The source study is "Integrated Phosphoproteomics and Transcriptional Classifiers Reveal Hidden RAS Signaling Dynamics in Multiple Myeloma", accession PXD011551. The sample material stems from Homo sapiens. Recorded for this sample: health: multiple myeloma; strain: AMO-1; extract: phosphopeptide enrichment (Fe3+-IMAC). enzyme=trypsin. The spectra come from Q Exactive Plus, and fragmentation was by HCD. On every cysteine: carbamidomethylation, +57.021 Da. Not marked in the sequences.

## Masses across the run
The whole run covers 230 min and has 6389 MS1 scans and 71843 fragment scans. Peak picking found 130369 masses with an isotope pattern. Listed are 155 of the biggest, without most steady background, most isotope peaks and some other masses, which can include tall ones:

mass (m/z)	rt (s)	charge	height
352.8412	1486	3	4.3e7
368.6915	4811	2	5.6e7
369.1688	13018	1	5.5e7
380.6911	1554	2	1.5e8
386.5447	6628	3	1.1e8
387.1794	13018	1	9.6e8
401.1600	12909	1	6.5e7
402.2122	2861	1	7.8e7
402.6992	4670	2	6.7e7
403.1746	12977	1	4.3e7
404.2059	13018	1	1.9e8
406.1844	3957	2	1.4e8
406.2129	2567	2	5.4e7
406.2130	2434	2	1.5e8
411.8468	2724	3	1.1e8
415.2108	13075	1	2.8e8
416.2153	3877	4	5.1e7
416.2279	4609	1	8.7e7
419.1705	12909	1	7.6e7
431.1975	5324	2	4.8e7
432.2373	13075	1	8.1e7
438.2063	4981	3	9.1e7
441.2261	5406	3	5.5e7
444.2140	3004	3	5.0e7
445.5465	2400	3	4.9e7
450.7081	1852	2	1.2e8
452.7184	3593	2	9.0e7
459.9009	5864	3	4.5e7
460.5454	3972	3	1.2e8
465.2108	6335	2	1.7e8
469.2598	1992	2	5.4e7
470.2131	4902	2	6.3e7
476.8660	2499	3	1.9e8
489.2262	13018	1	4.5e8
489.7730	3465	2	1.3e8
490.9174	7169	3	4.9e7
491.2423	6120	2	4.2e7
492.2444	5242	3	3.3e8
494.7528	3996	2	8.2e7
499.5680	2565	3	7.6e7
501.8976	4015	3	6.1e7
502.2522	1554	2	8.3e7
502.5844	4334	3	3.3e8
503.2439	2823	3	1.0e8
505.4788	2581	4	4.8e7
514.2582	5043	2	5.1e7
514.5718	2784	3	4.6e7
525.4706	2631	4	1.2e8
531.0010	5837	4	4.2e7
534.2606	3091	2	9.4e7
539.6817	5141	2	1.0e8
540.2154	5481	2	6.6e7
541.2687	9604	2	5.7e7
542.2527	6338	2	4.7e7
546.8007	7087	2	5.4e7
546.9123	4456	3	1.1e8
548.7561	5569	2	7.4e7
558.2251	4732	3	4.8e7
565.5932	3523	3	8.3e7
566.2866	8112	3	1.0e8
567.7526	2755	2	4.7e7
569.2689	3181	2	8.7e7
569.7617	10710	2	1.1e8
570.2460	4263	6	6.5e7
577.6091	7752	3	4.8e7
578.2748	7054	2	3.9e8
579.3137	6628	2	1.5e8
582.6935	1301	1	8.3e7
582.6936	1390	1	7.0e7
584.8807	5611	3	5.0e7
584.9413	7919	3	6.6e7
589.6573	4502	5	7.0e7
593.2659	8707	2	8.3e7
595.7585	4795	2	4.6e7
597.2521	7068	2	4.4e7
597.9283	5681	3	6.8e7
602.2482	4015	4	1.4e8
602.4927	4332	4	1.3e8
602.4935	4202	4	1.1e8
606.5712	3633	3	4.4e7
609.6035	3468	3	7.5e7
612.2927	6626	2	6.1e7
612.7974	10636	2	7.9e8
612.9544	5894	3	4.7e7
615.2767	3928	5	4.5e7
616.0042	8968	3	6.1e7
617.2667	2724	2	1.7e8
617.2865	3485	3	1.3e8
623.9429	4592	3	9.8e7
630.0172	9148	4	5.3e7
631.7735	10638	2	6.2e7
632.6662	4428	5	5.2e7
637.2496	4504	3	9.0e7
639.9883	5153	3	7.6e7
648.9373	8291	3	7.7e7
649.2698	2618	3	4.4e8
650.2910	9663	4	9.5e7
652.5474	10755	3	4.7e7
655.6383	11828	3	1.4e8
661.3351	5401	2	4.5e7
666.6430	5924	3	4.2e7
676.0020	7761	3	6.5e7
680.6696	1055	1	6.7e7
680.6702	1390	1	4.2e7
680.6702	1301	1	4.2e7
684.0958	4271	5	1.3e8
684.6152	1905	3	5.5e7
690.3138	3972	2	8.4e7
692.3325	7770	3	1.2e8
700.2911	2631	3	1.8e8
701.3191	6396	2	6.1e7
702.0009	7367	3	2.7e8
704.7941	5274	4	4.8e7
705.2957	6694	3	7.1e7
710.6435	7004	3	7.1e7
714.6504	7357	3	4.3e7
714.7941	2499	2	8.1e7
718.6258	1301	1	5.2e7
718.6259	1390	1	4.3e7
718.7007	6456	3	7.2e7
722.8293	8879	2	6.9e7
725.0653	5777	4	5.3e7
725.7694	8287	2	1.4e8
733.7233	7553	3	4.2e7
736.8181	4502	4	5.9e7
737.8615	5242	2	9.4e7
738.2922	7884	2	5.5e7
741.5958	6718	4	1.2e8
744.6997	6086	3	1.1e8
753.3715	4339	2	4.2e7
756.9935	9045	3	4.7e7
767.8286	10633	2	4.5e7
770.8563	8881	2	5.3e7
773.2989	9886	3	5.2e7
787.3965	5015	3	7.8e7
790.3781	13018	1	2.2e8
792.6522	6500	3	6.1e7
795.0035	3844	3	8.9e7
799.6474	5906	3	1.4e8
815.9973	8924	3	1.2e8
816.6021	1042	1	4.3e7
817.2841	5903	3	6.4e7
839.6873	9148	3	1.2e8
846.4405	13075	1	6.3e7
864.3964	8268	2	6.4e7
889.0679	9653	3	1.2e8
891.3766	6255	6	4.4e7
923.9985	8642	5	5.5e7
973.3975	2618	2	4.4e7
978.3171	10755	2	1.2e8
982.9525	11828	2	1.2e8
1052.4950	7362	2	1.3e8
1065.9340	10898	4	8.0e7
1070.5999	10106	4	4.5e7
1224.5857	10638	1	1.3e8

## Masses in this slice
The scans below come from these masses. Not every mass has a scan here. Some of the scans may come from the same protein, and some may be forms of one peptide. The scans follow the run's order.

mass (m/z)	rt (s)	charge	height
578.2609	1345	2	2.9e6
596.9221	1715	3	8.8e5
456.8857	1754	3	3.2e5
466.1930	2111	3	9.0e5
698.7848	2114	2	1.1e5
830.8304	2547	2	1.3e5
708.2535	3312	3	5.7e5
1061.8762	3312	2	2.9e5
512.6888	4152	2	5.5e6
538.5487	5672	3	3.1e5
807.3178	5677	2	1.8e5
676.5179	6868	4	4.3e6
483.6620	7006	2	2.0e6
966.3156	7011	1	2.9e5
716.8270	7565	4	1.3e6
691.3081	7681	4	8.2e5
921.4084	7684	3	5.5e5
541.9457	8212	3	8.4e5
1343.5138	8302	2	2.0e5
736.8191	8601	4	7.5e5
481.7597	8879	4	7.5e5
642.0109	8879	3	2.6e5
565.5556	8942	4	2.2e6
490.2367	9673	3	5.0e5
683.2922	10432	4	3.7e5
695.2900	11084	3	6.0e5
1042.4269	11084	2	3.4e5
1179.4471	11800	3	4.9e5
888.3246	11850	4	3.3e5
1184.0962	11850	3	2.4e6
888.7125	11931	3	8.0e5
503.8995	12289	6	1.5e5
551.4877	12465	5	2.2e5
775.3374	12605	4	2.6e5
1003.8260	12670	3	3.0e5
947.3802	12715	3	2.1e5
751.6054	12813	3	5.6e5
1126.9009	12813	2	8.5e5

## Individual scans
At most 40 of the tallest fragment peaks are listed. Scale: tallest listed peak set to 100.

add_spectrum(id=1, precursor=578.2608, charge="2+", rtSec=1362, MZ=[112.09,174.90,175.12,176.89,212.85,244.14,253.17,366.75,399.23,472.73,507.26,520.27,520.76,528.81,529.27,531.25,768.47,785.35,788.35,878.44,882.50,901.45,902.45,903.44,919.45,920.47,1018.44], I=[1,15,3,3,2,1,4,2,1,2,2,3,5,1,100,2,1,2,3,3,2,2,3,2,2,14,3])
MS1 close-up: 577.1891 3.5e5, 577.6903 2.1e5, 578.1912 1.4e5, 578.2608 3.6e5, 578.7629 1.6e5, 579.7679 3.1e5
Peptide candidates:
- LREQGTES[+79.9663]R (90%)
- LREQGT[+79.9663]ESR (10%)
Ion assignments (first sequence): 529.27 precursor-H3PO4++, 253.17 b2-NH3, 788.35 y7-H3PO4, 175.12 y1, 472.73 y8-H3PO4++, 531.25 y5-H3PO4, 399.23 b3, 112.09 R-NH3 immonium, 244.14 y2-H3PO4

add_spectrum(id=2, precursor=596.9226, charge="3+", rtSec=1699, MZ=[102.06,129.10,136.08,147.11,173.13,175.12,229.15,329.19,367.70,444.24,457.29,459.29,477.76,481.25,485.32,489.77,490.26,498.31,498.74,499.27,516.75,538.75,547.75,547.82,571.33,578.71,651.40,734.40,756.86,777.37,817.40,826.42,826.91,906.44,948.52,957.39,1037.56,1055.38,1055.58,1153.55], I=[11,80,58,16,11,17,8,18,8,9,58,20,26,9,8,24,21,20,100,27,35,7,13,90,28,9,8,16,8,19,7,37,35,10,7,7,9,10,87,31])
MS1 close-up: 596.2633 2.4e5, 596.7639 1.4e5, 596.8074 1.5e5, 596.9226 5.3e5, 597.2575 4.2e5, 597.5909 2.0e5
Peptide candidates:
- KAS[+79.9663]GSENEGDYNPGRK (60%)
- KASGS[+79.9663]ENEGDYNPGRK (30%)
Ion assignments (first sequence): 129.10 y1-H2O, 136.08 Y immonium, 457.29 y4, 571.33 y5, 147.11 y1, 734.40 y6, 102.06 E immonium, 906.44 y8, 1055.38 b10, 229.15 y4++, 367.70 y6++, 957.39 b10-H3PO4

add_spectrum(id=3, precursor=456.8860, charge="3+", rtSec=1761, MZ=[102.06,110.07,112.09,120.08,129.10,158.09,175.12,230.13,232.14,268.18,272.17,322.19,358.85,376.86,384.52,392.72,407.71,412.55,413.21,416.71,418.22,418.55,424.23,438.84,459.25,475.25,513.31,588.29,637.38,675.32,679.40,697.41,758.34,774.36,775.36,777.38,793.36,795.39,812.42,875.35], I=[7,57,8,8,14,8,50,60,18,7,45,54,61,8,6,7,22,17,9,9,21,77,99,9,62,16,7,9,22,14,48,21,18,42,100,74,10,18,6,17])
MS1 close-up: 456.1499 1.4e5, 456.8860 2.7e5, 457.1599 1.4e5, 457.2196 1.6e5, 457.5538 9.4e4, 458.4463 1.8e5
Peptide candidates:
- KRVET[+79.9663]SEHFR (98%)
Ion assignments: 424.23 precursor-H3PO4+++, 459.25 y3, 230.13 y3++, 110.07 H immonium, 322.19 y2, 175.12 y1, 475.25 b8-H3PO4++, 675.32 y5, 588.29 y4, 112.09 R-NH3 immonium, 120.08 F immonium, 158.09 y1-NH3, 513.31 b4, 268.18 b2-NH3, 102.06 E immonium, 812.42 b7-H3PO4

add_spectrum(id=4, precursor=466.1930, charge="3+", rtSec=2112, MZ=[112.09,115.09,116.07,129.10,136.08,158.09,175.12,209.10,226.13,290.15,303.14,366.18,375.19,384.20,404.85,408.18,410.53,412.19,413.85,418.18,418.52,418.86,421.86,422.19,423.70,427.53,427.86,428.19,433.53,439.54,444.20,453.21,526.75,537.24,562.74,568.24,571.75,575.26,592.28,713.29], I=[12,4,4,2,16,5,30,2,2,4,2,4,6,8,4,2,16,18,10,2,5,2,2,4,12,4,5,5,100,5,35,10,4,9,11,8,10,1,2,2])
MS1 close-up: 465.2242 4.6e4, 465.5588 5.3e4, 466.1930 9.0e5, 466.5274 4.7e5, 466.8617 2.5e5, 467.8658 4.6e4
Peptide candidates:
- S[+79.9663]RGEYRDYDR (99%)
Ion assignments: 433.53 precursor-H3PO4+++, 444.20 y6++, 175.12 y1, 412.19 b4-H3PO4, 410.53 y9+++, 136.08 Y immonium, 423.70 b7-H3PO4++, 112.09 R-NH3 immonium, 562.74 b9-H3PO4++, 453.21 y3, 537.24 y8++, 568.24 y4, 158.09 y1-NH3, 290.15 y2, 366.18 b6-H3PO4++, 226.13 b2-H3PO4, 575.26 b5-H3PO4

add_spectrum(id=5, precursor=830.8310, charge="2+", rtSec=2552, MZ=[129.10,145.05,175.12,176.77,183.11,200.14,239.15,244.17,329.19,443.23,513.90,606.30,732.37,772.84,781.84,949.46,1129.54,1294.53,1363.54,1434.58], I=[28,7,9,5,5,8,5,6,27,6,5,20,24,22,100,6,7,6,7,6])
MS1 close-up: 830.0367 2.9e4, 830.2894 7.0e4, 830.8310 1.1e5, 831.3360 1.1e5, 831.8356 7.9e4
Peptide candidates:
- KAS[+79.9663]GSENEGDYNPGR (80%)
- KASGS[+79.9663]ENEGDYNPGR (15%)
Ion assignments (first sequence): 781.84 precursor-H3PO4++, 329.19 y3, 606.30 y5, 175.12 y1, 200.14 b2, 1363.54 y13-H3PO4, 1294.53 y12, 1434.58 y14-H3PO4, 443.23 y4, 183.11 b2-NH3

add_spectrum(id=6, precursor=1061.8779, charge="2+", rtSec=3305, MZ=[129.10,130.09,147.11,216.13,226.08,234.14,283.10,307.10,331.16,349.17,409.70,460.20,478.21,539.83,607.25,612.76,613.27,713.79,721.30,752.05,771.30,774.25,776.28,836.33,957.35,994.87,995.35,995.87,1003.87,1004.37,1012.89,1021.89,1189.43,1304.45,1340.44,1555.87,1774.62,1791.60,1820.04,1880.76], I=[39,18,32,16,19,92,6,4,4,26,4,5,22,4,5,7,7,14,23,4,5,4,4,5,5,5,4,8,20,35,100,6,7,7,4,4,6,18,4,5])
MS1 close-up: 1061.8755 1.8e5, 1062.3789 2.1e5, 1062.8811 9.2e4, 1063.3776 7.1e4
Peptide candidates:
- [-17.0265]-QNGSNDSDRYS[+79.9663]DNEEDSK (90%)
- [-17.0265]-QNGSNDS[+79.9663]DRYSDNEEDSK (5%)
Ion assignments (first sequence): 1012.89 precursor-H3PO4++, 234.14 y2, 129.10 y1-H2O, 147.11 y1, 349.17 y3, 721.30 y6, 478.21 y4, 226.08 b2, 130.09 y1-NH3, 216.13 y2-H2O, 713.79 y12-H3PO4++, 613.27 y10-H3PO4++ iso1, 612.76 y10-H3PO4++, 283.10 b3, 607.25 y5, 460.20 y4-H2O, 957.35 b9, 836.33 y7, 771.30 y13-H3PO4++, 331.16 y3-H2O

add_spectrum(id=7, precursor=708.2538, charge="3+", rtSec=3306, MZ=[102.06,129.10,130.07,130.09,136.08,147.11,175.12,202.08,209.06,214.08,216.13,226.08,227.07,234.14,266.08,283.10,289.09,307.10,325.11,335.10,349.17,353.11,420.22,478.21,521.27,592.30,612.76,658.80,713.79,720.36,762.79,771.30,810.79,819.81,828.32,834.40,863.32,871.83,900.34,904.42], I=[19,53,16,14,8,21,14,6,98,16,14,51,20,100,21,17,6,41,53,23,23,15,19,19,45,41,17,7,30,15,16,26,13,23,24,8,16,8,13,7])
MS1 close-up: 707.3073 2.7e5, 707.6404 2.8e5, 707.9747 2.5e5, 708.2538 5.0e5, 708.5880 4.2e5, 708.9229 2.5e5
The same neutral mass as scan 6, at another charge and at about the same time. Recurring here: that scan's b2, b3, y1, y2, y3 and y4.
Peptide candidates:
- [-17.0265]-QNGSNDSDRYS[+79.9663]DNEEDSK (80%)
- [-17.0265]-QNGSNDS[+79.9663]DRYSDNEEDSK (15%)
Ion assignments (first sequence): 234.14 y2, 209.06 b2-NH3, 129.10 y1-H2O, 226.08 b2, 713.79 y12-H3PO4++, 771.30 y13-H3PO4++, 828.32 y14-H3PO4++, 349.17 y3, 147.11 y1, 266.08 b3-NH3, 102.06 E immonium, 478.21 y4, 612.76 y10-H3PO4++, 283.10 b3, 353.11 b4-NH3, 130.09 y1-NH3, 216.13 y2-H2O, 900.34 y16-H3PO4++, 871.83 y15-H3PO4++, 136.08 Y immonium, 202.08 internal-SN

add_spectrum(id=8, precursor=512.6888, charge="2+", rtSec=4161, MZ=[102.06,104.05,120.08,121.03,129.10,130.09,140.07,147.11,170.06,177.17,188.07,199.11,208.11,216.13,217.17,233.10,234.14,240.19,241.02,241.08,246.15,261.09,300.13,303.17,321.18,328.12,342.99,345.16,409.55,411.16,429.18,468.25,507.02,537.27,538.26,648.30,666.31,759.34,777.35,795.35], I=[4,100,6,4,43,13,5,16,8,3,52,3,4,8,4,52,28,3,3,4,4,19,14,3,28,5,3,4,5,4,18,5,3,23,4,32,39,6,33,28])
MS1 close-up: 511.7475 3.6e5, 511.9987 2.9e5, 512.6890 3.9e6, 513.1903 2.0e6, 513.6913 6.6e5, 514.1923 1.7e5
Peptide candidates:
- MEES[+79.9663]FSSK (99%)
Ion assignments: 104.05 M immonium, 233.10 a2, 129.10 y1-H2O, 666.31 y6-H3PO4, 321.18 y3, 795.35 y7-H3PO4, 234.14 y2, 537.27 y5-H3PO4, 261.09 b2, 147.11 y1, 130.09 y1-NH3, 216.13 y2-H2O, 120.08 F immonium, 468.25 y4, 102.06 E immonium, 303.17 y3-H2O

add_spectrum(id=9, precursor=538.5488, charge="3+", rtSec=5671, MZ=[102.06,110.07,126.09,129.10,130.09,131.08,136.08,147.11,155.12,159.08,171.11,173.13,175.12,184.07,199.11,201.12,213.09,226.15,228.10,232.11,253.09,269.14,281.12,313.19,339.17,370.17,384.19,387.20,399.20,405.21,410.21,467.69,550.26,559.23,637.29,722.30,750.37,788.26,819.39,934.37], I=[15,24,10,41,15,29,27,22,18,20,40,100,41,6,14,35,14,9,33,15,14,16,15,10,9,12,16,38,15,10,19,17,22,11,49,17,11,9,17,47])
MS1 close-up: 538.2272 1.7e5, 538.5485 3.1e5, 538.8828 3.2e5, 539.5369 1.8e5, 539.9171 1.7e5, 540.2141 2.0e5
Peptide candidates:
- SLS[+79.9663]NPTPDYCHDK (85%)
- SLSNPT[+79.9663]PDYCHDK (10%)
Ion assignments (first sequence): 173.13 a2, 934.37 y7, 129.10 y1-H2O, 201.12 b2, 136.08 Y immonium, 110.07 H immonium, 147.11 y1, 410.21 internal-NPTP, 722.30 y5, 467.69 y7++, 384.19 b4-H3PO4, 399.20 y3, 130.09 y1-NH3, 559.23 y4

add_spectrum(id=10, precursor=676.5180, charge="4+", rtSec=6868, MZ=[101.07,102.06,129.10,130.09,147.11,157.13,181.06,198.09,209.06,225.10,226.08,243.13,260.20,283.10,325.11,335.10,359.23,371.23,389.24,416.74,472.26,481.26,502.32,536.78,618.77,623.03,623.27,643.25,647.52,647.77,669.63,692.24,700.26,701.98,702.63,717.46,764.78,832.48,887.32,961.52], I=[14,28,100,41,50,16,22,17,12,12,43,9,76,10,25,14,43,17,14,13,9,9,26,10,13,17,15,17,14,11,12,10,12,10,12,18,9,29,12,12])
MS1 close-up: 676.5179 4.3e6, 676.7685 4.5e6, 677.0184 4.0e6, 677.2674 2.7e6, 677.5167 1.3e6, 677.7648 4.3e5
Peptide candidates:
- QNGSNDS[+79.9663]DRYS[+79.9663]DNEEDSKIELK (25%)
- QNGS[+79.9663]NDSDRYS[+79.9663]DNEEDSKIELK (25%)
- QNGS[+79.9663]NDS[+79.9663]DRYSDNEEDSKIELK (20%)
- QNGSNDS[+79.9663]DRY[+79.9663]SDNEEDSKIELK (5%)
Ion assignments (first sequence): 129.10 y1-H2O, 260.20 y2, 147.11 y1, 226.08 b2-NH3, 359.23 y6++, 130.09 y1-NH3, 832.48 y7, 102.06 E immonium, 502.32 y4, 717.46 y6, 371.23 y3-H2O, 101.07 a1, 389.24 y3, 416.74 y7++, 225.10 b2-H2O, 961.52 y8, 283.10 b3-NH3, 536.78 y9-H2O++, 481.26 y8++, 243.13 internal-IE, 472.26 y8-H2O++

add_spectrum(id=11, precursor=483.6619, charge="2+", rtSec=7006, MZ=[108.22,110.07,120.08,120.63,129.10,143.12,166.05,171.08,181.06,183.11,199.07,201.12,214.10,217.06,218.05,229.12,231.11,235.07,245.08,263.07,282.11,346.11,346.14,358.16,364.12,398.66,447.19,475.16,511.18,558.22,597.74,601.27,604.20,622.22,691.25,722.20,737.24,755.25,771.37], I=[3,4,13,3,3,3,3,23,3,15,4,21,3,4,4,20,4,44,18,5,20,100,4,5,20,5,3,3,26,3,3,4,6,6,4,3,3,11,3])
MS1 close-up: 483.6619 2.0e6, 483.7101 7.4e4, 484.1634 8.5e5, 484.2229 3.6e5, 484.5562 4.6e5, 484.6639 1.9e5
Peptide candidates:
- IDEFES[+79.9663]M[+15.9949] (99%)
Ion assignments: 235.07 y2-H3PO4, 511.18 y4-H3PO4, 201.12 a2, 364.12 y3-H3PO4, 229.12 b2, 120.08 F immonium, 755.25 y6-H3PO4, 358.16 b3, 166.05 y1

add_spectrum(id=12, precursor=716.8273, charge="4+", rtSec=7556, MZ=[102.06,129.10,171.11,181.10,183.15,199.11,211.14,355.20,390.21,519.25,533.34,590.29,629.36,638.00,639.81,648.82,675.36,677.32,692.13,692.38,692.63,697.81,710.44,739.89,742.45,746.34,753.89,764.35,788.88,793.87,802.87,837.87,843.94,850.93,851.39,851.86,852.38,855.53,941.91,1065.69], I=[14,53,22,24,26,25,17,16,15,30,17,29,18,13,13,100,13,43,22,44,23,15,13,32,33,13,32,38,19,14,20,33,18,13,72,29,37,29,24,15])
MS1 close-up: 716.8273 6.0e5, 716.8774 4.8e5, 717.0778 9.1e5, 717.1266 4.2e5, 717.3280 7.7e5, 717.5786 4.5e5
Peptide candidates:
- LREQGTES[+79.9663]RSST[+79.9663]PLPTISSSAENTR (15%)
- LREQGTESRS[+79.9663]ST[+79.9663]PLPTISSSAENTR (10%)
- LREQGTESRSS[+79.9663]T[+79.9663]PLPTISSSAENTR (10%)
- LREQGT[+79.9663]ESRSST[+79.9663]PLPTISSSAENTR (10%)
Ion assignments (first sequence): 851.39 y8, 677.32 y6, 764.35 y7, 519.25 y4, 851.86 b14++, 590.29 y5, 941.91 b16-H2O++, 802.87 b14-H3PO4++, 390.21 y3, 697.81 b12-H3PO4++, 102.06 E immonium

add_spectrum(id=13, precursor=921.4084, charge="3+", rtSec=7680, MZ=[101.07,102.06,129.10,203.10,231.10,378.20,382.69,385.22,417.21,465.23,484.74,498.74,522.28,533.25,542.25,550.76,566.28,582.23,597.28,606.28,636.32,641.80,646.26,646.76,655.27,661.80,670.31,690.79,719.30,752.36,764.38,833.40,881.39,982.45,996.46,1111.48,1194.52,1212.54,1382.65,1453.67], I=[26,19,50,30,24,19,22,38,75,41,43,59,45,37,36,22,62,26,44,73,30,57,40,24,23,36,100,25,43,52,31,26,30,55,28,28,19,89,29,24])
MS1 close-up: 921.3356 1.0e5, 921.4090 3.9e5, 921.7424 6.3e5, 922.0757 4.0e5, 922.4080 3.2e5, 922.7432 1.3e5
Peptide candidates:
- RVEHNQS[+79.9663]YSQAGITETEWTSGSSK (98%)
Ion assignments: 670.31 b12-H3PO4++, 1212.54 y11, 417.21 b7-H3PO4++, 606.28 b10-H3PO4++, 566.28 y6, 498.74 b8-H3PO4++, 641.80 b11-H3PO4++, 982.45 y9, 752.36 y7, 129.10 y1-H2O, 522.28 b4, 719.30 b12++, 465.23 y5, 646.26 b10-H2O++, 385.22 b3, 542.25 b9-H3PO4++, 764.38 b6, 636.32 b5, 203.10 internal-TE-CO, 881.39 y8, 1382.65 y13, 996.46 b8-H3PO4, 1111.48 y10, 101.07 Q immonium, 582.23 b9-H2O++, 833.40 b7-H3PO4, 690.79 b11++, 646.76 b10-NH3++, 231.10 internal-TE, 1453.67 y14, 655.27 b10++, 382.69 b6++, 378.20 y4, 1194.52 y11-H2O, 102.06 E immonium

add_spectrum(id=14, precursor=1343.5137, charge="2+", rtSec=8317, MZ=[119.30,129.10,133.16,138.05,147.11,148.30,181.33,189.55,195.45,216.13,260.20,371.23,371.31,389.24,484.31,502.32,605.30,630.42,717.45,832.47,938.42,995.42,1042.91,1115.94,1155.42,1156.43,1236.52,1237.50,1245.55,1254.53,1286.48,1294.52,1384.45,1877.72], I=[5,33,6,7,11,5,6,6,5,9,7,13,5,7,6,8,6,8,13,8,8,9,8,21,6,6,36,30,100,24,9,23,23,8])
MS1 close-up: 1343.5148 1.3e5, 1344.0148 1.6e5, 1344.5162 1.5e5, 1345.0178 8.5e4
Peptide candidates:
- [-17.0265]-QNGSNDS[+79.9663]DRYS[+79.9663]DNEEDSKIELK (45%)
- [-17.0265]-QNGSNDSDRY[+79.9663]S[+79.9663]DNEEDSKIELK (15%)
- [-17.0265]-QNGSNDS[+79.9663]DRY[+79.9663]SDNEEDSKIELK (15%)
- [-17.0265]-QNGS[+79.9663]NDSDRYS[+79.9663]DNEEDSKIELK (5%)
Ion assignments (first sequence): 129.10 y1-H2O, 1294.52 precursor-H3PO4++, 1384.45 b12-H3PO4, 371.23 y3-H2O, 717.45 y6, 147.11 y1, 995.42 y16-H3PO4++, 832.47 y7, 502.32 y4, 630.42 y5, 389.24 y3, 260.20 y2, 484.31 y4-H2O

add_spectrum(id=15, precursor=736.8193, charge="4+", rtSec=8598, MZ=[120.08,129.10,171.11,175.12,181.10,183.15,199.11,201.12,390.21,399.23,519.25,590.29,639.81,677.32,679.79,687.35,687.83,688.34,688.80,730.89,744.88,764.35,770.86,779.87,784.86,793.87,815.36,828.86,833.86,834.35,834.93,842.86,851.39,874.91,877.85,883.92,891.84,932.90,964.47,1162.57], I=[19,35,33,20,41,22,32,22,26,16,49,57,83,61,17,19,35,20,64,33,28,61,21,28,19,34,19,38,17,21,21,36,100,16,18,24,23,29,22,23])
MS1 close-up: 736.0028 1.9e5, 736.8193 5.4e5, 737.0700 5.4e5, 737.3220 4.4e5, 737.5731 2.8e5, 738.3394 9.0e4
Peptide candidates:
- LREQGTES[+79.9663]RSS[+79.9663]T[+79.9663]PLPTISSSAENTR (15%)
- LREQGTESRS[+79.9663]S[+79.9663]T[+79.9663]PLPTISSSAENTR (10%)
- LREQGTES[+79.9663]RS[+79.9663]ST[+79.9663]PLPTISSSAENTR (10%)
- LREQGT[+79.9663]ESRSS[+79.9663]T[+79.9663]PLPTISSSAENTR (10%)
Ion assignments (first sequence): 851.39 y8, 677.32 y6, 764.35 y7, 590.29 y5, 519.25 y4, 842.86 b14-H3PO4++, 390.21 y3, 891.84 b14++, 1162.57 y11, 964.47 y9, 834.35 y8-NH3, 175.12 y1

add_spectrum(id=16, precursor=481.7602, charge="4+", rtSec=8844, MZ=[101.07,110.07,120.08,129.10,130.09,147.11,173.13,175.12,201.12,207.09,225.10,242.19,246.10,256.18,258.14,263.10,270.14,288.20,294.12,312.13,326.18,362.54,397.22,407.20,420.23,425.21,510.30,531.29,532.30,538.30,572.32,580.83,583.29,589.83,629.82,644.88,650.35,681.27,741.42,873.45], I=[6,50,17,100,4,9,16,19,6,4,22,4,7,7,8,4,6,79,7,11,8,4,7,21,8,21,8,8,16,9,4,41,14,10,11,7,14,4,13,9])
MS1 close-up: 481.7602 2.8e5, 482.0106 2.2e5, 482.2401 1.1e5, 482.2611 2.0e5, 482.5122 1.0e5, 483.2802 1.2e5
Peptide candidates:
- HSSILKPPRS[+79.9663]PLQDLR (99%)
Ion assignments: 288.20 y2, 110.07 H immonium, 580.83 y10-H3PO4++, 225.10 b2, 407.20 b4-H2O, 425.21 b4, 175.12 y1, 532.30 y9-H3PO4++, 173.13 internal-SI-CO, 583.29 b10-H2O++, 741.42 y6, 312.13 b3, 629.82 y10++, 538.30 b5, 510.30 a5, 531.29 y4, 397.22 a4, 644.88 y11-H3PO4++, 294.12 b3-H2O, 101.07 Q immonium, 201.12 internal-SI, 242.19 internal-LK, 207.09 b2-H2O

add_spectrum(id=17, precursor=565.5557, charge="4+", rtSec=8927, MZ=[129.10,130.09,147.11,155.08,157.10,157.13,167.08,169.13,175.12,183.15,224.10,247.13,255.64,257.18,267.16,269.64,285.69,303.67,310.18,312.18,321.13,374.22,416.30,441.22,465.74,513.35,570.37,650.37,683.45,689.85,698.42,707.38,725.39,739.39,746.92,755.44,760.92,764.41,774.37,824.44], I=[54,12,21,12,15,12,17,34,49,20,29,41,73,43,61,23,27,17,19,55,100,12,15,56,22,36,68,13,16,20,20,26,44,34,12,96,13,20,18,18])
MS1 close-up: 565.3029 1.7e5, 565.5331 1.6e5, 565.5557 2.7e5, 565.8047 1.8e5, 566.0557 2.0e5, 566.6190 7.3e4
Peptide candidates:
- IINEPTAAAIAYGLDKREGEK (60%)
Ion assignments: 129.10 y1-H2O, 725.39 y13++, 739.39 b7, 147.11 y1, 760.92 y14++, 130.09 y1-NH3

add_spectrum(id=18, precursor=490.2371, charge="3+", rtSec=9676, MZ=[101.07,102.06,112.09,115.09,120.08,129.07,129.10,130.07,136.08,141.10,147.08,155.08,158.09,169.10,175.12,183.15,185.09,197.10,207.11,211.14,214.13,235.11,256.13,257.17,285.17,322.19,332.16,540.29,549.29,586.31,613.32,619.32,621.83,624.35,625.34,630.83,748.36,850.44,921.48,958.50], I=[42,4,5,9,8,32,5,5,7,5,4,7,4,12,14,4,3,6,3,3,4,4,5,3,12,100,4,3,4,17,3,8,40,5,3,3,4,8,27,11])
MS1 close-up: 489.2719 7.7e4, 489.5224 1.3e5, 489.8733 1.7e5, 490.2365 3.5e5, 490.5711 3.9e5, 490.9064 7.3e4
Peptide candidates:
- GAAGRPLELS[+79.9663]DFR (99%)
Ion assignments: 322.19 y2, 101.07 a2, 621.83 y11-H3PO4++, 129.07 b2, 586.31 y10-H3PO4++, 175.12 y1, 285.17 internal-AGR, 958.50 y8-H3PO4, 120.08 F immonium, 619.32 y5-H3PO4, 112.09 R-NH3 immonium, 183.15 internal-PL-CO, 158.09 y1-NH3, 214.13 internal-GR, 102.06 E immonium, 748.36 y6-H3PO4, 211.14 internal-PL, 207.11 b5++

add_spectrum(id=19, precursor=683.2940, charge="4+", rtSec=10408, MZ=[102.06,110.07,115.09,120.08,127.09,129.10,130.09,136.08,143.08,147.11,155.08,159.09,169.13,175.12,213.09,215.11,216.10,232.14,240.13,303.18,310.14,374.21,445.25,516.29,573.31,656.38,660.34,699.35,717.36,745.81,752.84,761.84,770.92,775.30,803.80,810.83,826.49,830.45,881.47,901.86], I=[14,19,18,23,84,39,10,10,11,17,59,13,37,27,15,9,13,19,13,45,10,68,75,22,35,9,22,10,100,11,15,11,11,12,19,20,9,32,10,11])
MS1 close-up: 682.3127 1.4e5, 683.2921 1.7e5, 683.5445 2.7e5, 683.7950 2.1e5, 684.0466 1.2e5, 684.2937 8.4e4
Peptide candidates:
- GPPDFS[+79.9663]SDEEREPT[+79.9663]PVLGSGAAAAGR (35%)
- GPPDFSS[+79.9663]DEEREPT[+79.9663]PVLGSGAAAAGR (30%)
- GPPDFS[+79.9663]S[+79.9663]DEEREPTPVLGSGAAAAGR (20%)
Ion assignments (first sequence): 717.36 y9, 127.09 a2, 445.25 y5, 374.21 y4, 155.08 b2, 303.18 y3, 573.31 y7, 830.45 y10, 175.12 y1, 120.08 F immonium, 516.29 y6, 660.34 y8, 803.80 b14-H3PO4++, 232.14 y2, 115.09 internal-AA-CO, 213.09 internal-PD, 102.06 E immonium, 216.10 internal-SGA, 143.08 internal-AA, 901.86 b16-H3PO4++, 699.35 y9-H2O, 310.14 internal-PPD, 215.11 y2-NH3

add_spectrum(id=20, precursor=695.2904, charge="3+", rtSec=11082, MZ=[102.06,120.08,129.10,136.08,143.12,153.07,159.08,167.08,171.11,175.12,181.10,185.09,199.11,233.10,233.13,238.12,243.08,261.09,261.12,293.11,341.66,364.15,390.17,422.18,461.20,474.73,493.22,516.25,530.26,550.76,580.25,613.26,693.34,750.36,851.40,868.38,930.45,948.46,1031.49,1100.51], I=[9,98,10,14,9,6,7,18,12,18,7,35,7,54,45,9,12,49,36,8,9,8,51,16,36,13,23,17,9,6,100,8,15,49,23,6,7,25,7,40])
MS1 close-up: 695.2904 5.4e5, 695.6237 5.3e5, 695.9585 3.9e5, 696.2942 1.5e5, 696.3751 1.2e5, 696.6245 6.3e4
Peptide candidates:
- EMFPYEAST[+79.9663]PTGISASCR (95%)
Ion assignments: 580.25 y5, 120.08 F immonium, 233.10 a2, 390.17 internal-PYE, 261.09 b2, 750.36 y7, 233.13 internal-PY-CO, 461.20 internal-PYEA, 261.12 internal-PY, 948.46 y9, 493.22 y4, 851.40 y8, 175.12 y1, 516.25 y10-H3PO4++, 422.18 y3, 693.34 y6, 136.08 Y immonium, 474.73 y9++, 243.08 b2-H2O, 171.11 internal-GI, 143.12 internal-GI-CO, 102.06 a1, 293.11 internal-YE, 930.45 y9-H2O, 181.10 internal-PT-H2O, 199.11 internal-PT, 159.08 internal-AS, 1031.49 y10-H3PO4

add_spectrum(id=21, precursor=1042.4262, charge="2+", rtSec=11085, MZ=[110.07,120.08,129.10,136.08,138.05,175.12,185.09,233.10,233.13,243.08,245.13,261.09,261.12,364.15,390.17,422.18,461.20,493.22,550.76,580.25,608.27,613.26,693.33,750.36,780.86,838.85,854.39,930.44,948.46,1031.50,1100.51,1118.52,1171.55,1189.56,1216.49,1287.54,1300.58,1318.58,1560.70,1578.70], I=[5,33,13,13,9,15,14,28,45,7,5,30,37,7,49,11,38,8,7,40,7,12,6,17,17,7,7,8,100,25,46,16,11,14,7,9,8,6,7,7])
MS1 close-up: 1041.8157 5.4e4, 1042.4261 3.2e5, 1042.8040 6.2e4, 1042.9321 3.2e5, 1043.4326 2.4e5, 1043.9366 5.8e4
The same neutral mass as scan 20, at another charge and at about the same time. The peaks in common include that scan's b2, y1, y3, y4, y5, y6, y7 and y9.
Peptide candidates:
- EMFPYEAST[+79.9663]PTGISASCR (95%)
- EMFPYEAS[+79.9663]TPTGISASCR (5%)
Ion assignments (first sequence): 948.46 y9, 390.17 internal-PYE, 233.13 internal-PY-CO, 580.25 y5, 461.20 internal-PYEA, 261.12 internal-PY, 120.08 F immonium, 261.09 b2, 233.10 a2, 1031.50 y10-H3PO4, 750.36 y7, 1118.52 y11-H3PO4, 175.12 y1, 1189.56 y12-H3PO4, 136.08 Y immonium, 422.18 y3, 1287.54 y12, 493.22 y4, 930.44 y9-H2O, 364.15 internal-YEA, 243.08 b2-H2O, 1216.49 y11, 838.85 y15++, 693.33 y6, 245.13 internal-FP

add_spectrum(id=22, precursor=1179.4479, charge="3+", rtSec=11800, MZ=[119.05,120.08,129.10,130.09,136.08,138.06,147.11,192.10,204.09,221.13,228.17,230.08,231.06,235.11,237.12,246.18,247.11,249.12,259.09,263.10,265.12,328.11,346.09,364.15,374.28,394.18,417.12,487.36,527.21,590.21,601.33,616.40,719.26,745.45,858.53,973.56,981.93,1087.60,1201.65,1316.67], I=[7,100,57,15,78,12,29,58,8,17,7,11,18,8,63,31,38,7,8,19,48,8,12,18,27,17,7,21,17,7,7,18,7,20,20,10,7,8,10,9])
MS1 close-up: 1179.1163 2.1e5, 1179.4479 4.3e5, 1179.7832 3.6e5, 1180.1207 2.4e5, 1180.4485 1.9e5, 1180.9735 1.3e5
Peptide candidates:
- YTFDFS[+79.9663]EEEDDDADDDDDDNNDLEELKVK picked at isotope +1 (99%)
Ion assignments: 120.08 F immonium, 136.08 Y immonium, 237.12 a2, 129.10 y1-H2O, 265.12 b2, 247.11 b2-H2O, 246.18 y2, 147.11 y1, 374.28 y3, 487.36 y4, 858.53 y7, 745.45 y6, 263.10 internal-FD, 616.40 y5, 364.15 internal-TFD, 231.06 internal-DD, 394.18 b3-H2O, 221.13 internal-TF-CO, 527.21 b4, 130.09 y1-NH3, 346.09 internal-DDD, 973.56 y8, 1201.65 y10, 1316.67 y11, 259.09 internal-EE, 235.11 internal-FD-CO, 1087.60 y9, 981.93 y17++, 417.12 internal-DDDA, 249.12 internal-TF, 601.33 y10++, 228.17 y2-H2O

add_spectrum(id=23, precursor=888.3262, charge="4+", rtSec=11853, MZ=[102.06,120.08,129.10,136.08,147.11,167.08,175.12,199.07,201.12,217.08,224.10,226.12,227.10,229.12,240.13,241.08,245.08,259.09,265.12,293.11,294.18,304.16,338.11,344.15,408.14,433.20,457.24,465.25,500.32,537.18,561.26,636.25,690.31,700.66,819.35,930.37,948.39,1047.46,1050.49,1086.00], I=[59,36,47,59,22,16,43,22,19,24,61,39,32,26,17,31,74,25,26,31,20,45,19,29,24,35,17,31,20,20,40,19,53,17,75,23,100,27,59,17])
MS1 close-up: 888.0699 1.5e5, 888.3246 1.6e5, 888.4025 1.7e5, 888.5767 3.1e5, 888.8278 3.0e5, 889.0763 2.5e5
Peptide candidates:
- YEDEVFGDS[+79.9663]EPELDEES[+79.9663]EDEVEEEQEER (90%)
Ion assignments: 948.39 y7, 819.35 y6, 245.08 internal-ED, 102.06 E immonium, 136.08 Y immonium, 690.31 y5, 304.16 y2, 175.12 y1, 561.26 y4, 120.08 F immonium, 433.20 y3, 227.10 internal-EP, 241.08 internal-EE-H2O, 293.11 b2, 344.15 internal-DEV, 1047.46 y8, 229.12 internal-EV, 265.12 a2, 259.09 internal-EE, 408.14 b3, 217.08 internal-ED-CO, 930.37 y7-H2O, 537.18 b4, 636.25 b5, 201.12 internal-EV-CO

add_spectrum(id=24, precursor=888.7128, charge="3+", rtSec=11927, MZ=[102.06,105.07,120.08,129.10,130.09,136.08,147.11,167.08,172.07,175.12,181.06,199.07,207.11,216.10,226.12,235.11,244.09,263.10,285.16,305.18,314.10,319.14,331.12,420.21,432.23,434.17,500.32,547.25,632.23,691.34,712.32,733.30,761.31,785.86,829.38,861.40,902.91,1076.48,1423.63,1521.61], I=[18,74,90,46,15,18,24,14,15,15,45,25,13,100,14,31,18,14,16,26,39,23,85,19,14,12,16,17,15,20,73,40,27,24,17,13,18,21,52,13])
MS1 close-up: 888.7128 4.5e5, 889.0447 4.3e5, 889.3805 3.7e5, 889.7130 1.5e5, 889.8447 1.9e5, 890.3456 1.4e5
Peptide candidates:
- SQDFGNLFSFPSYSQKS[+79.9663]EDDSAK (98%)
Ion assignments: 216.10 b2, 120.08 F immonium, 331.12 b3, 712.32 y13-H3PO4++, 1423.63 y13-H3PO4, 129.10 y1-H2O, 733.30 y7-H3PO4, 314.10 b3-NH3, 235.11 internal-FS, 761.31 y13++, 305.18 y3, 199.07 b2-NH3, 785.86 y14-H3PO4++, 147.11 y1, 319.14 internal-FGN, 1076.48 y10-H3PO4, 691.34 internal-PSYSQK, 420.21 y4, 136.08 Y immonium, 902.91 y16-H3PO4++, 244.09 internal-QD, 102.06 E immonium, 829.38 y15-H3PO4++, 285.16 internal-GNL, 632.23 b6-NH3, 172.07 internal-GN, 130.09 y1-NH3, 263.10 internal-DF, 432.23 internal-FGNL, 207.11 internal-FS-CO, 1521.61 y13, 861.40 y8-H3PO4, 434.17 internal-DFGN

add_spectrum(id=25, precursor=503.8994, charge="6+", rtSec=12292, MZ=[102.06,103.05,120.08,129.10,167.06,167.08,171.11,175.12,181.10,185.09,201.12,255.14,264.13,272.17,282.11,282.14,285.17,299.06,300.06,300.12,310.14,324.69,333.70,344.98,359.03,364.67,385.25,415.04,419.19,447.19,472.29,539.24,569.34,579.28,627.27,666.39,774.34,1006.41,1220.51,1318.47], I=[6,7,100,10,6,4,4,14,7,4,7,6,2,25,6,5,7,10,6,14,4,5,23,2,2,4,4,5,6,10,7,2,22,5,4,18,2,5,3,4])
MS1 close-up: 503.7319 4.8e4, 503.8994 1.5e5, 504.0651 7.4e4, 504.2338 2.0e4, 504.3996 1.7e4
Peptide candidates:
- KTSFDQDS[+79.9663]DVDIFPSDFPTEPPSLPR picked at isotope +1 (80%)
Ion assignments: 120.08 F immonium, 272.17 y2, 333.70 y6++, 569.34 y5, 666.39 y6, 175.12 y1, 300.12 internal-PSD, 447.19 internal-FPSD, 285.17 y5++, 472.29 y4, 201.12 internal-SL, 282.11 internal-PSD-H2O, 102.06 E immonium, 255.14 y2-NH3, 282.14 internal-PPS, 579.28 b5, 1006.41 b9-H3PO4, 324.69 y6-H2O++, 167.08 internal-PS-H2O, 1318.47 b11, 385.25 y3, 185.09 internal-PS, 1220.51 b11-H3PO4, 264.13 internal-PPS-H2O

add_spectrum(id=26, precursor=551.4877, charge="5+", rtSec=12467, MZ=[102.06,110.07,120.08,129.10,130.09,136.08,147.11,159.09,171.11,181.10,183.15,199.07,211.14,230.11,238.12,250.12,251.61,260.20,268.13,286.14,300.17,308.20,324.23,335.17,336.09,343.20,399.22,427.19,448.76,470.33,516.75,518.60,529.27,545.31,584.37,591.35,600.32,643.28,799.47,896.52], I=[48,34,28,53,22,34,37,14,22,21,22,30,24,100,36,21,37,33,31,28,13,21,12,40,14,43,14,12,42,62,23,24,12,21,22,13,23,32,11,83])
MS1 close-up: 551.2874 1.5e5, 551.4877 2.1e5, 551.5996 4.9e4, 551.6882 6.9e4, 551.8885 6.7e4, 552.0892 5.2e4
Peptide candidates:
- TQLWASEPGT[+79.9663]PPLPTSLPSQNPILK picked at isotope +1 (45%)
- TQLWAS[+79.9663]EPGTPPLPTSLPSQNPILK picked at isotope +1 (30%)
- TQLWASEPGTPPLPTS[+79.9663]LPSQNPILK picked at isotope +1 (10%)
- TQLWASEPGTPPLPT[+79.9663]SLPSQNPILK picked at isotope +1 (5%)
Ion assignments (first sequence): 230.11 b2, 896.52 y8, 470.33 y4, 129.10 y1-H2O, 102.06 E immonium, 343.20 b3, 448.76 y8++, 147.11 y1, 260.20 y2, 643.28 internal-PGT[+79.9663]PPL, 268.13 internal-PTS-H2O, 286.14 internal-PTS, 211.14 internal-PL, 600.32 b5, 183.15 internal-PL-CO, 130.09 y1-NH3, 584.37 y5, 308.20 internal-PPL, 159.09 W immonium, 336.09 internal-PGT[+79.9663], 399.22 internal-LPTS, 300.17 internal-LW, 427.19 internal-PSQN, 324.23 internal-PIL, 529.27 b4, 799.47 y7

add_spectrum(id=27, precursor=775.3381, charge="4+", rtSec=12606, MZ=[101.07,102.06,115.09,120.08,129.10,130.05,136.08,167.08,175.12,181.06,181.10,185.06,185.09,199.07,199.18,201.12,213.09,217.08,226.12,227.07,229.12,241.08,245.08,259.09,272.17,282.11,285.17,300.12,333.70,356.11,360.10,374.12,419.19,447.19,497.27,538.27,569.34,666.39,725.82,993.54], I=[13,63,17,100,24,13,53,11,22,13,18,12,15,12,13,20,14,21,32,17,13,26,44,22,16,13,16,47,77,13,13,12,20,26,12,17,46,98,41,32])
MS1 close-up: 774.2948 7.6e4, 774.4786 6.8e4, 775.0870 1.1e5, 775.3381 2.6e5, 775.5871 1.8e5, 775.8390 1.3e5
Peptide candidates:
- KTS[+79.9663]FDQDS[+79.9663]DVDIFPSDFPTEPPSLPR picked at isotope +1 (15%)
- KTSFDQDS[+79.9663]DVDIFPS[+79.9663]DFPTEPPSLPR picked at isotope +1 (10%)
- KT[+79.9663]S[+79.9663]FDQDSDVDIFPSDFPTEPPSLPR picked at isotope +1 (10%)
- KT[+79.9663]SFDQDS[+79.9663]DVDIFPSDFPTEPPSLPR picked at isotope +1 (10%)
Ion assignments (first sequence): 120.08 F immonium, 666.39 y6, 333.70 y6++, 102.06 E immonium, 300.12 internal-PSD, 569.34 y5, 993.54 y9, 447.19 internal-FPSD, 175.12 y1, 285.17 y5++, 272.17 y2, 101.07 Q immonium, 282.11 internal-PSD-H2O, 497.27 y9++

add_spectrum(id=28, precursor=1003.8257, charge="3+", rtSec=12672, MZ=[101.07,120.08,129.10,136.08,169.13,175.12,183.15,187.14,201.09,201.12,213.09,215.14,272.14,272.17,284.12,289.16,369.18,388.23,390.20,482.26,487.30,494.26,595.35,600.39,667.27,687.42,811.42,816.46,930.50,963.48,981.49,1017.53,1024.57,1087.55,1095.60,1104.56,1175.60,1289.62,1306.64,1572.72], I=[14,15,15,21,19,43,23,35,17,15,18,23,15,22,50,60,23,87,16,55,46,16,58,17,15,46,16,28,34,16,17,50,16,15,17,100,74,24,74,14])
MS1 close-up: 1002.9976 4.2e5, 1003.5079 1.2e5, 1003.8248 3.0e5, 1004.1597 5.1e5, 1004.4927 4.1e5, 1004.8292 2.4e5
Peptide candidates:
- IDGPVISEST[+79.9663]PIAETIMASSNESLVVNR (55%)
- IDGPVISES[+79.9663]TPIAETIMASSNESLVVNR (30%)
- IDGPVISESTPIAET[+79.9663]IMASSNESLVVNR (15%)
Ion assignments (first sequence): 1104.56 y10, 388.23 y3, 1306.64 y12, 1175.60 y11, 289.16 y2, 595.35 b6, 482.26 b5, 1017.53 y9, 487.30 y4, 687.42 y6, 175.12 y1, 187.14 internal-TI-CO, 930.50 y8, 816.46 y7, 369.18 internal-DGPV, 215.14 internal-TI, 600.39 y5, 201.09 internal-AE, 981.49 b10-H3PO4, 811.42 b8, 201.12 a2, 272.14 y2-NH3, 1087.55 y10-NH3, 1572.72 b15-H2O

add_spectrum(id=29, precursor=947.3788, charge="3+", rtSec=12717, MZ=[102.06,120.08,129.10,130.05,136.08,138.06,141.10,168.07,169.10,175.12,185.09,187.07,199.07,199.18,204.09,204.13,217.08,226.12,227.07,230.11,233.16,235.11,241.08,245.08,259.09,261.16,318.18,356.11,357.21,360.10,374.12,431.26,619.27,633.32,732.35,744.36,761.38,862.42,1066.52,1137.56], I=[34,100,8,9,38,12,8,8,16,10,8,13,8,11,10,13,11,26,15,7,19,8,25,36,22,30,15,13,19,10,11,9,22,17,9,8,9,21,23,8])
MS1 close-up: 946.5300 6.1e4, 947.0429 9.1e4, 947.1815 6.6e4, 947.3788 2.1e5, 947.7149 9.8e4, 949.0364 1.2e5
Peptide candidates:
- IFIEDTDS[+79.9663]ET[+79.9663]EDFAGFTQSDLNGK picked at isotope +1 (35%)
- IFIEDT[+79.9663]DS[+79.9663]ETEDFAGFTQSDLNGK picked at isotope +1 (35%)
- IFIEDT[+79.9663]DSET[+79.9663]EDFAGFTQSDLNGK picked at isotope +1 (20%)
Ion assignments (first sequence): 120.08 F immonium, 102.06 E immonium, 261.16 b2, 1066.52 y10, 862.42 y8, 233.16 a2, 633.32 y6, 318.18 y3, 204.13 y2, 761.38 y7, 431.26 y4, 129.10 y1-H2O, 1137.56 y11, 744.36 y7-NH3

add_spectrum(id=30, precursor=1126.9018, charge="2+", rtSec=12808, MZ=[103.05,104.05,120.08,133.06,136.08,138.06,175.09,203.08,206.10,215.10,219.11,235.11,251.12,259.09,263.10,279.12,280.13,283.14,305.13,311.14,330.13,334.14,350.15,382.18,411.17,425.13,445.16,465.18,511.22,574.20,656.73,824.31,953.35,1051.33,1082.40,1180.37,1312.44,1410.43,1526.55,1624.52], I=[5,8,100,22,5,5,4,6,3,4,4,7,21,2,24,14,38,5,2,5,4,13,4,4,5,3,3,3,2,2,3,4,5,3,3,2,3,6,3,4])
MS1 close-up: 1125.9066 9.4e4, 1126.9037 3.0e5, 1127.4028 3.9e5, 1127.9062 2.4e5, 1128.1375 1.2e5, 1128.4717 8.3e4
Peptide candidates:
- YFAES[+79.9663]DEEEDDVDFAMFN (99%)
Ion assignments: 120.08 F immonium, 280.13 y2, 263.10 y2-NH3, 133.06 y1, 251.12 internal-MF-CO, 279.12 internal-MF, 334.14 internal-DFA, 104.05 M immonium, 1410.43 b11, 203.08 internal-AM, 283.14 a2, 311.14 b2, 411.17 y3, 136.08 Y immonium, 953.35 b8-H3PO4, 1624.52 b13, 219.11 internal-FA, 350.15 internal-FAM, 330.13 internal-DDV, 215.10 internal-DV, 824.31 b7-H3PO4, 382.18 b3, 175.09 internal-AM-CO, 445.16 internal-DDVD, 1082.40 b9-H3PO4, 1526.55 b13-H3PO4, 465.18 y4-NH3, 1312.44 b11-H3PO4, 1051.33 b8, 259.09 internal-EE, 511.22 b4, 1180.37 b9

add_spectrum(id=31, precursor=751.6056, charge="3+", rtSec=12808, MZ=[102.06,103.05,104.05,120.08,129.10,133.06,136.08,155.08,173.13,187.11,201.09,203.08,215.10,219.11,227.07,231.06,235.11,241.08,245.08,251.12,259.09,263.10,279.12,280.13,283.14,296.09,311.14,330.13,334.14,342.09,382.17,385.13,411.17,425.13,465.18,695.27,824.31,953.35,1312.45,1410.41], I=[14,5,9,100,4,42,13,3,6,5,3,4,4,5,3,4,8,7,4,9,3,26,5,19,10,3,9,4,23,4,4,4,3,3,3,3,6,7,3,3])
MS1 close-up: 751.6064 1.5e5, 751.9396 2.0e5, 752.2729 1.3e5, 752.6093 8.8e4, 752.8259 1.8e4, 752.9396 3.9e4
The same neutral mass as scan 30, in a different charge state and at about the same time. The peaks in common include scan 30's b2, b3, b11, y1, y2 and y3.
Peptide candidates:
- YFAES[+79.9663]DEEEDDVDFAMFN (99%)
Ion assignments: 120.08 F immonium, 133.06 y1, 263.10 y2-NH3, 334.14 internal-DFA, 280.13 y2, 102.06 E immonium, 136.08 Y immonium, 283.14 a2, 251.12 internal-MF-CO, 311.14 b2, 104.05 M immonium, 953.35 b8-H3PO4, 241.08 internal-EE-H2O, 824.31 b7-H3PO4, 187.11 internal-DV-CO, 219.11 internal-FA, 279.12 internal-MF, 330.13 internal-DDV, 382.17 b3, 231.06 internal-DD, 215.10 internal-DV, 203.08 internal-AM, 245.08 internal-DE, 411.17 y3, 1410.41 b11, 227.07 internal-DE-H2O, 259.09 internal-EE, 201.09 internal-AE, 465.18 y4-NH3, 1312.45 b11-H3PO4, 695.27 b6-H3PO4

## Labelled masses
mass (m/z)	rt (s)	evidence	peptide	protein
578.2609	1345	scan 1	LREQGTES[+79.9663]R (site uncertain)	TMPO
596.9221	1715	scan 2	KAS[+79.9663]GSENEGDYNPGRK (site uncertain)	TOP2B
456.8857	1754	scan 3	KRVET[+79.9663]SEHFR	TMPO
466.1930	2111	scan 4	S[+79.9663]RGEYRDYDR	SRRT
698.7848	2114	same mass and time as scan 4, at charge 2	S[+79.9663]RGEYRDYDR	SRRT
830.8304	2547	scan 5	KAS[+79.9663]GSENEGDYNPGR (site uncertain)	TOP2B
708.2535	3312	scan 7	[-17.0265]-QNGSNDSDRYS[+79.9663]DNEEDSK (site uncertain)	TMPO
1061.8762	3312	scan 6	[-17.0265]-QNGSNDSDRYS[+79.9663]DNEEDSK (site uncertain)	TMPO
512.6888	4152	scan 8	MEES[+79.9663]FSSK	TMPO
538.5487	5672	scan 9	SLS[+79.9663]NPTPDYCHDK (site uncertain)	KNL1
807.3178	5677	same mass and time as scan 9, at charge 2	SLS[+79.9663]NPTPDYCHDK (site uncertain)	KNL1
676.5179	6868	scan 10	QNGSNDS[+79.9663]DRYS[+79.9663]DNEEDSKIELK (only a guess)	TMPO, if the peptide is right
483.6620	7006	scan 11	IDEFES[+79.9663]M[+15.9949]	MSN (or a close relative)
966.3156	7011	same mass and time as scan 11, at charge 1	IDEFES[+79.9663]M[+15.9949]	MSN (or a close relative)
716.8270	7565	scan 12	LREQGTES[+79.9663]RSST[+79.9663]PLPTISSSAENTR (only a guess)	TMPO, if the peptide is right
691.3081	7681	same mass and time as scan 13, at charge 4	RVEHNQS[+79.9663]YSQAGITETEWTSGSSK	TMPO
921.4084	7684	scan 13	RVEHNQS[+79.9663]YSQAGITETEWTSGSSK	TMPO
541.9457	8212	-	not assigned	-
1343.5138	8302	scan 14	[-17.0265]-QNGSNDS[+79.9663]DRYS[+79.9663]DNEEDSKIELK (only a guess)	TMPO, if the peptide is right
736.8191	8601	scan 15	LREQGTES[+79.9663]RSS[+79.9663]T[+79.9663]PLPTISSSAENTR (only a guess)	TMPO, if the peptide is right
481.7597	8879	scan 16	HSSILKPPRS[+79.9663]PLQDLR	KNL1
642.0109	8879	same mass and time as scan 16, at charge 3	HSSILKPPRS[+79.9663]PLQDLR	KNL1
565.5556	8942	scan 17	IINEPTAAAIAYGLDKREGEK (uncertain)	HSPA5, if the peptide is right
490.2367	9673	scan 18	GAAGRPLELS[+79.9663]DFR	TMPO
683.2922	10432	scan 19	GPPDFS[+79.9663]SDEEREPT[+79.9663]PVLGSGAAAAGR (site uncertain)	TMPO
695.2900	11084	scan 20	EMFPYEAST[+79.9663]PTGISASCR	TMPO
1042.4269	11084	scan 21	EMFPYEAST[+79.9663]PTGISASCR (site uncertain)	TMPO
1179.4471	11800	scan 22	YTFDFS[+79.9663]EEEDDDADDDDDDNNDLEELKVK picked at isotope +1	TOP2B
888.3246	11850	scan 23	YEDEVFGDS[+79.9663]EPELDEES[+79.9663]EDEVEEEQEER	G3BP2
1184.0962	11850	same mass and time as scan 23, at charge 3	YEDEVFGDS[+79.9663]EPELDEES[+79.9663]EDEVEEEQEER	G3BP2
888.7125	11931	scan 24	SQDFGNLFSFPSYSQKS[+79.9663]EDDSAK	TOP2B
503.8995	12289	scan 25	KTSFDQDS[+79.9663]DVDIFPSDFPTEPPSLPR picked at isotope +1 (uncertain)	TOP2B, if the peptide is right
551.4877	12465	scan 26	TQLWASEPGT[+79.9663]PPLPTSLPSQNPILK picked at isotope +1 (site uncertain)	SRRT
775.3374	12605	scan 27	KTS[+79.9663]FDQDS[+79.9663]DVDIFPSDFPTEPPSLPR picked at isotope +1 (only a guess)	TOP2B, if the peptide is right
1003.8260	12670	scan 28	IDGPVISEST[+79.9663]PIAETIMASSNESLVVNR (site uncertain)	TMPO
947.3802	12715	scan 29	IFIEDTDS[+79.9663]ET[+79.9663]EDFAGFTQSDLNGK picked at isotope +1 (site uncertain)	CDCA7L
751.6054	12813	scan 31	YFAES[+79.9663]DEEEDDVDFAMFN	TOP2B
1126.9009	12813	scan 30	YFAES[+79.9663]DEEEDDVDFAMFN	TOP2B

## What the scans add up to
- Scans 1, 3, 6, 7, 8, 13, 18, 19, 20, 21 and 28: 9 peptides of Lamina-associated polypeptide 2, isoforms beta/gamma (TMPO, P42167). These scans cover residues 61-86, 149-157, 174-191, 216-239, 260-297, 347-364 and 369-389 of its 454 residues. Scans 10, 12, 14 and 15 may belong here too.
- Scans 2, 5, 22, 24, 30 and 31: 5 peptides of DNA topoisomerase 2-beta (TOP2B, Q02880). These scans cover residues 1370-1398, 1441-1463, 1548-1563 and 1609-1626 of its 1626 residues. Scans 25 and 27 may belong here too.
- Scans 4 and 26: 2 peptides of Serrate RNA effector molecule homolog (SRRT, Q9BXP5). These scans cover residues 51-60 and 535-559 of its 876 residues.
- Scans 9 and 16: 2 peptides of Outer kinetochore KNL1 complex subunit KNL1 (KNL1, Q8NG31). These scans cover residues 23-38 and 765-777 of its 2342 residues.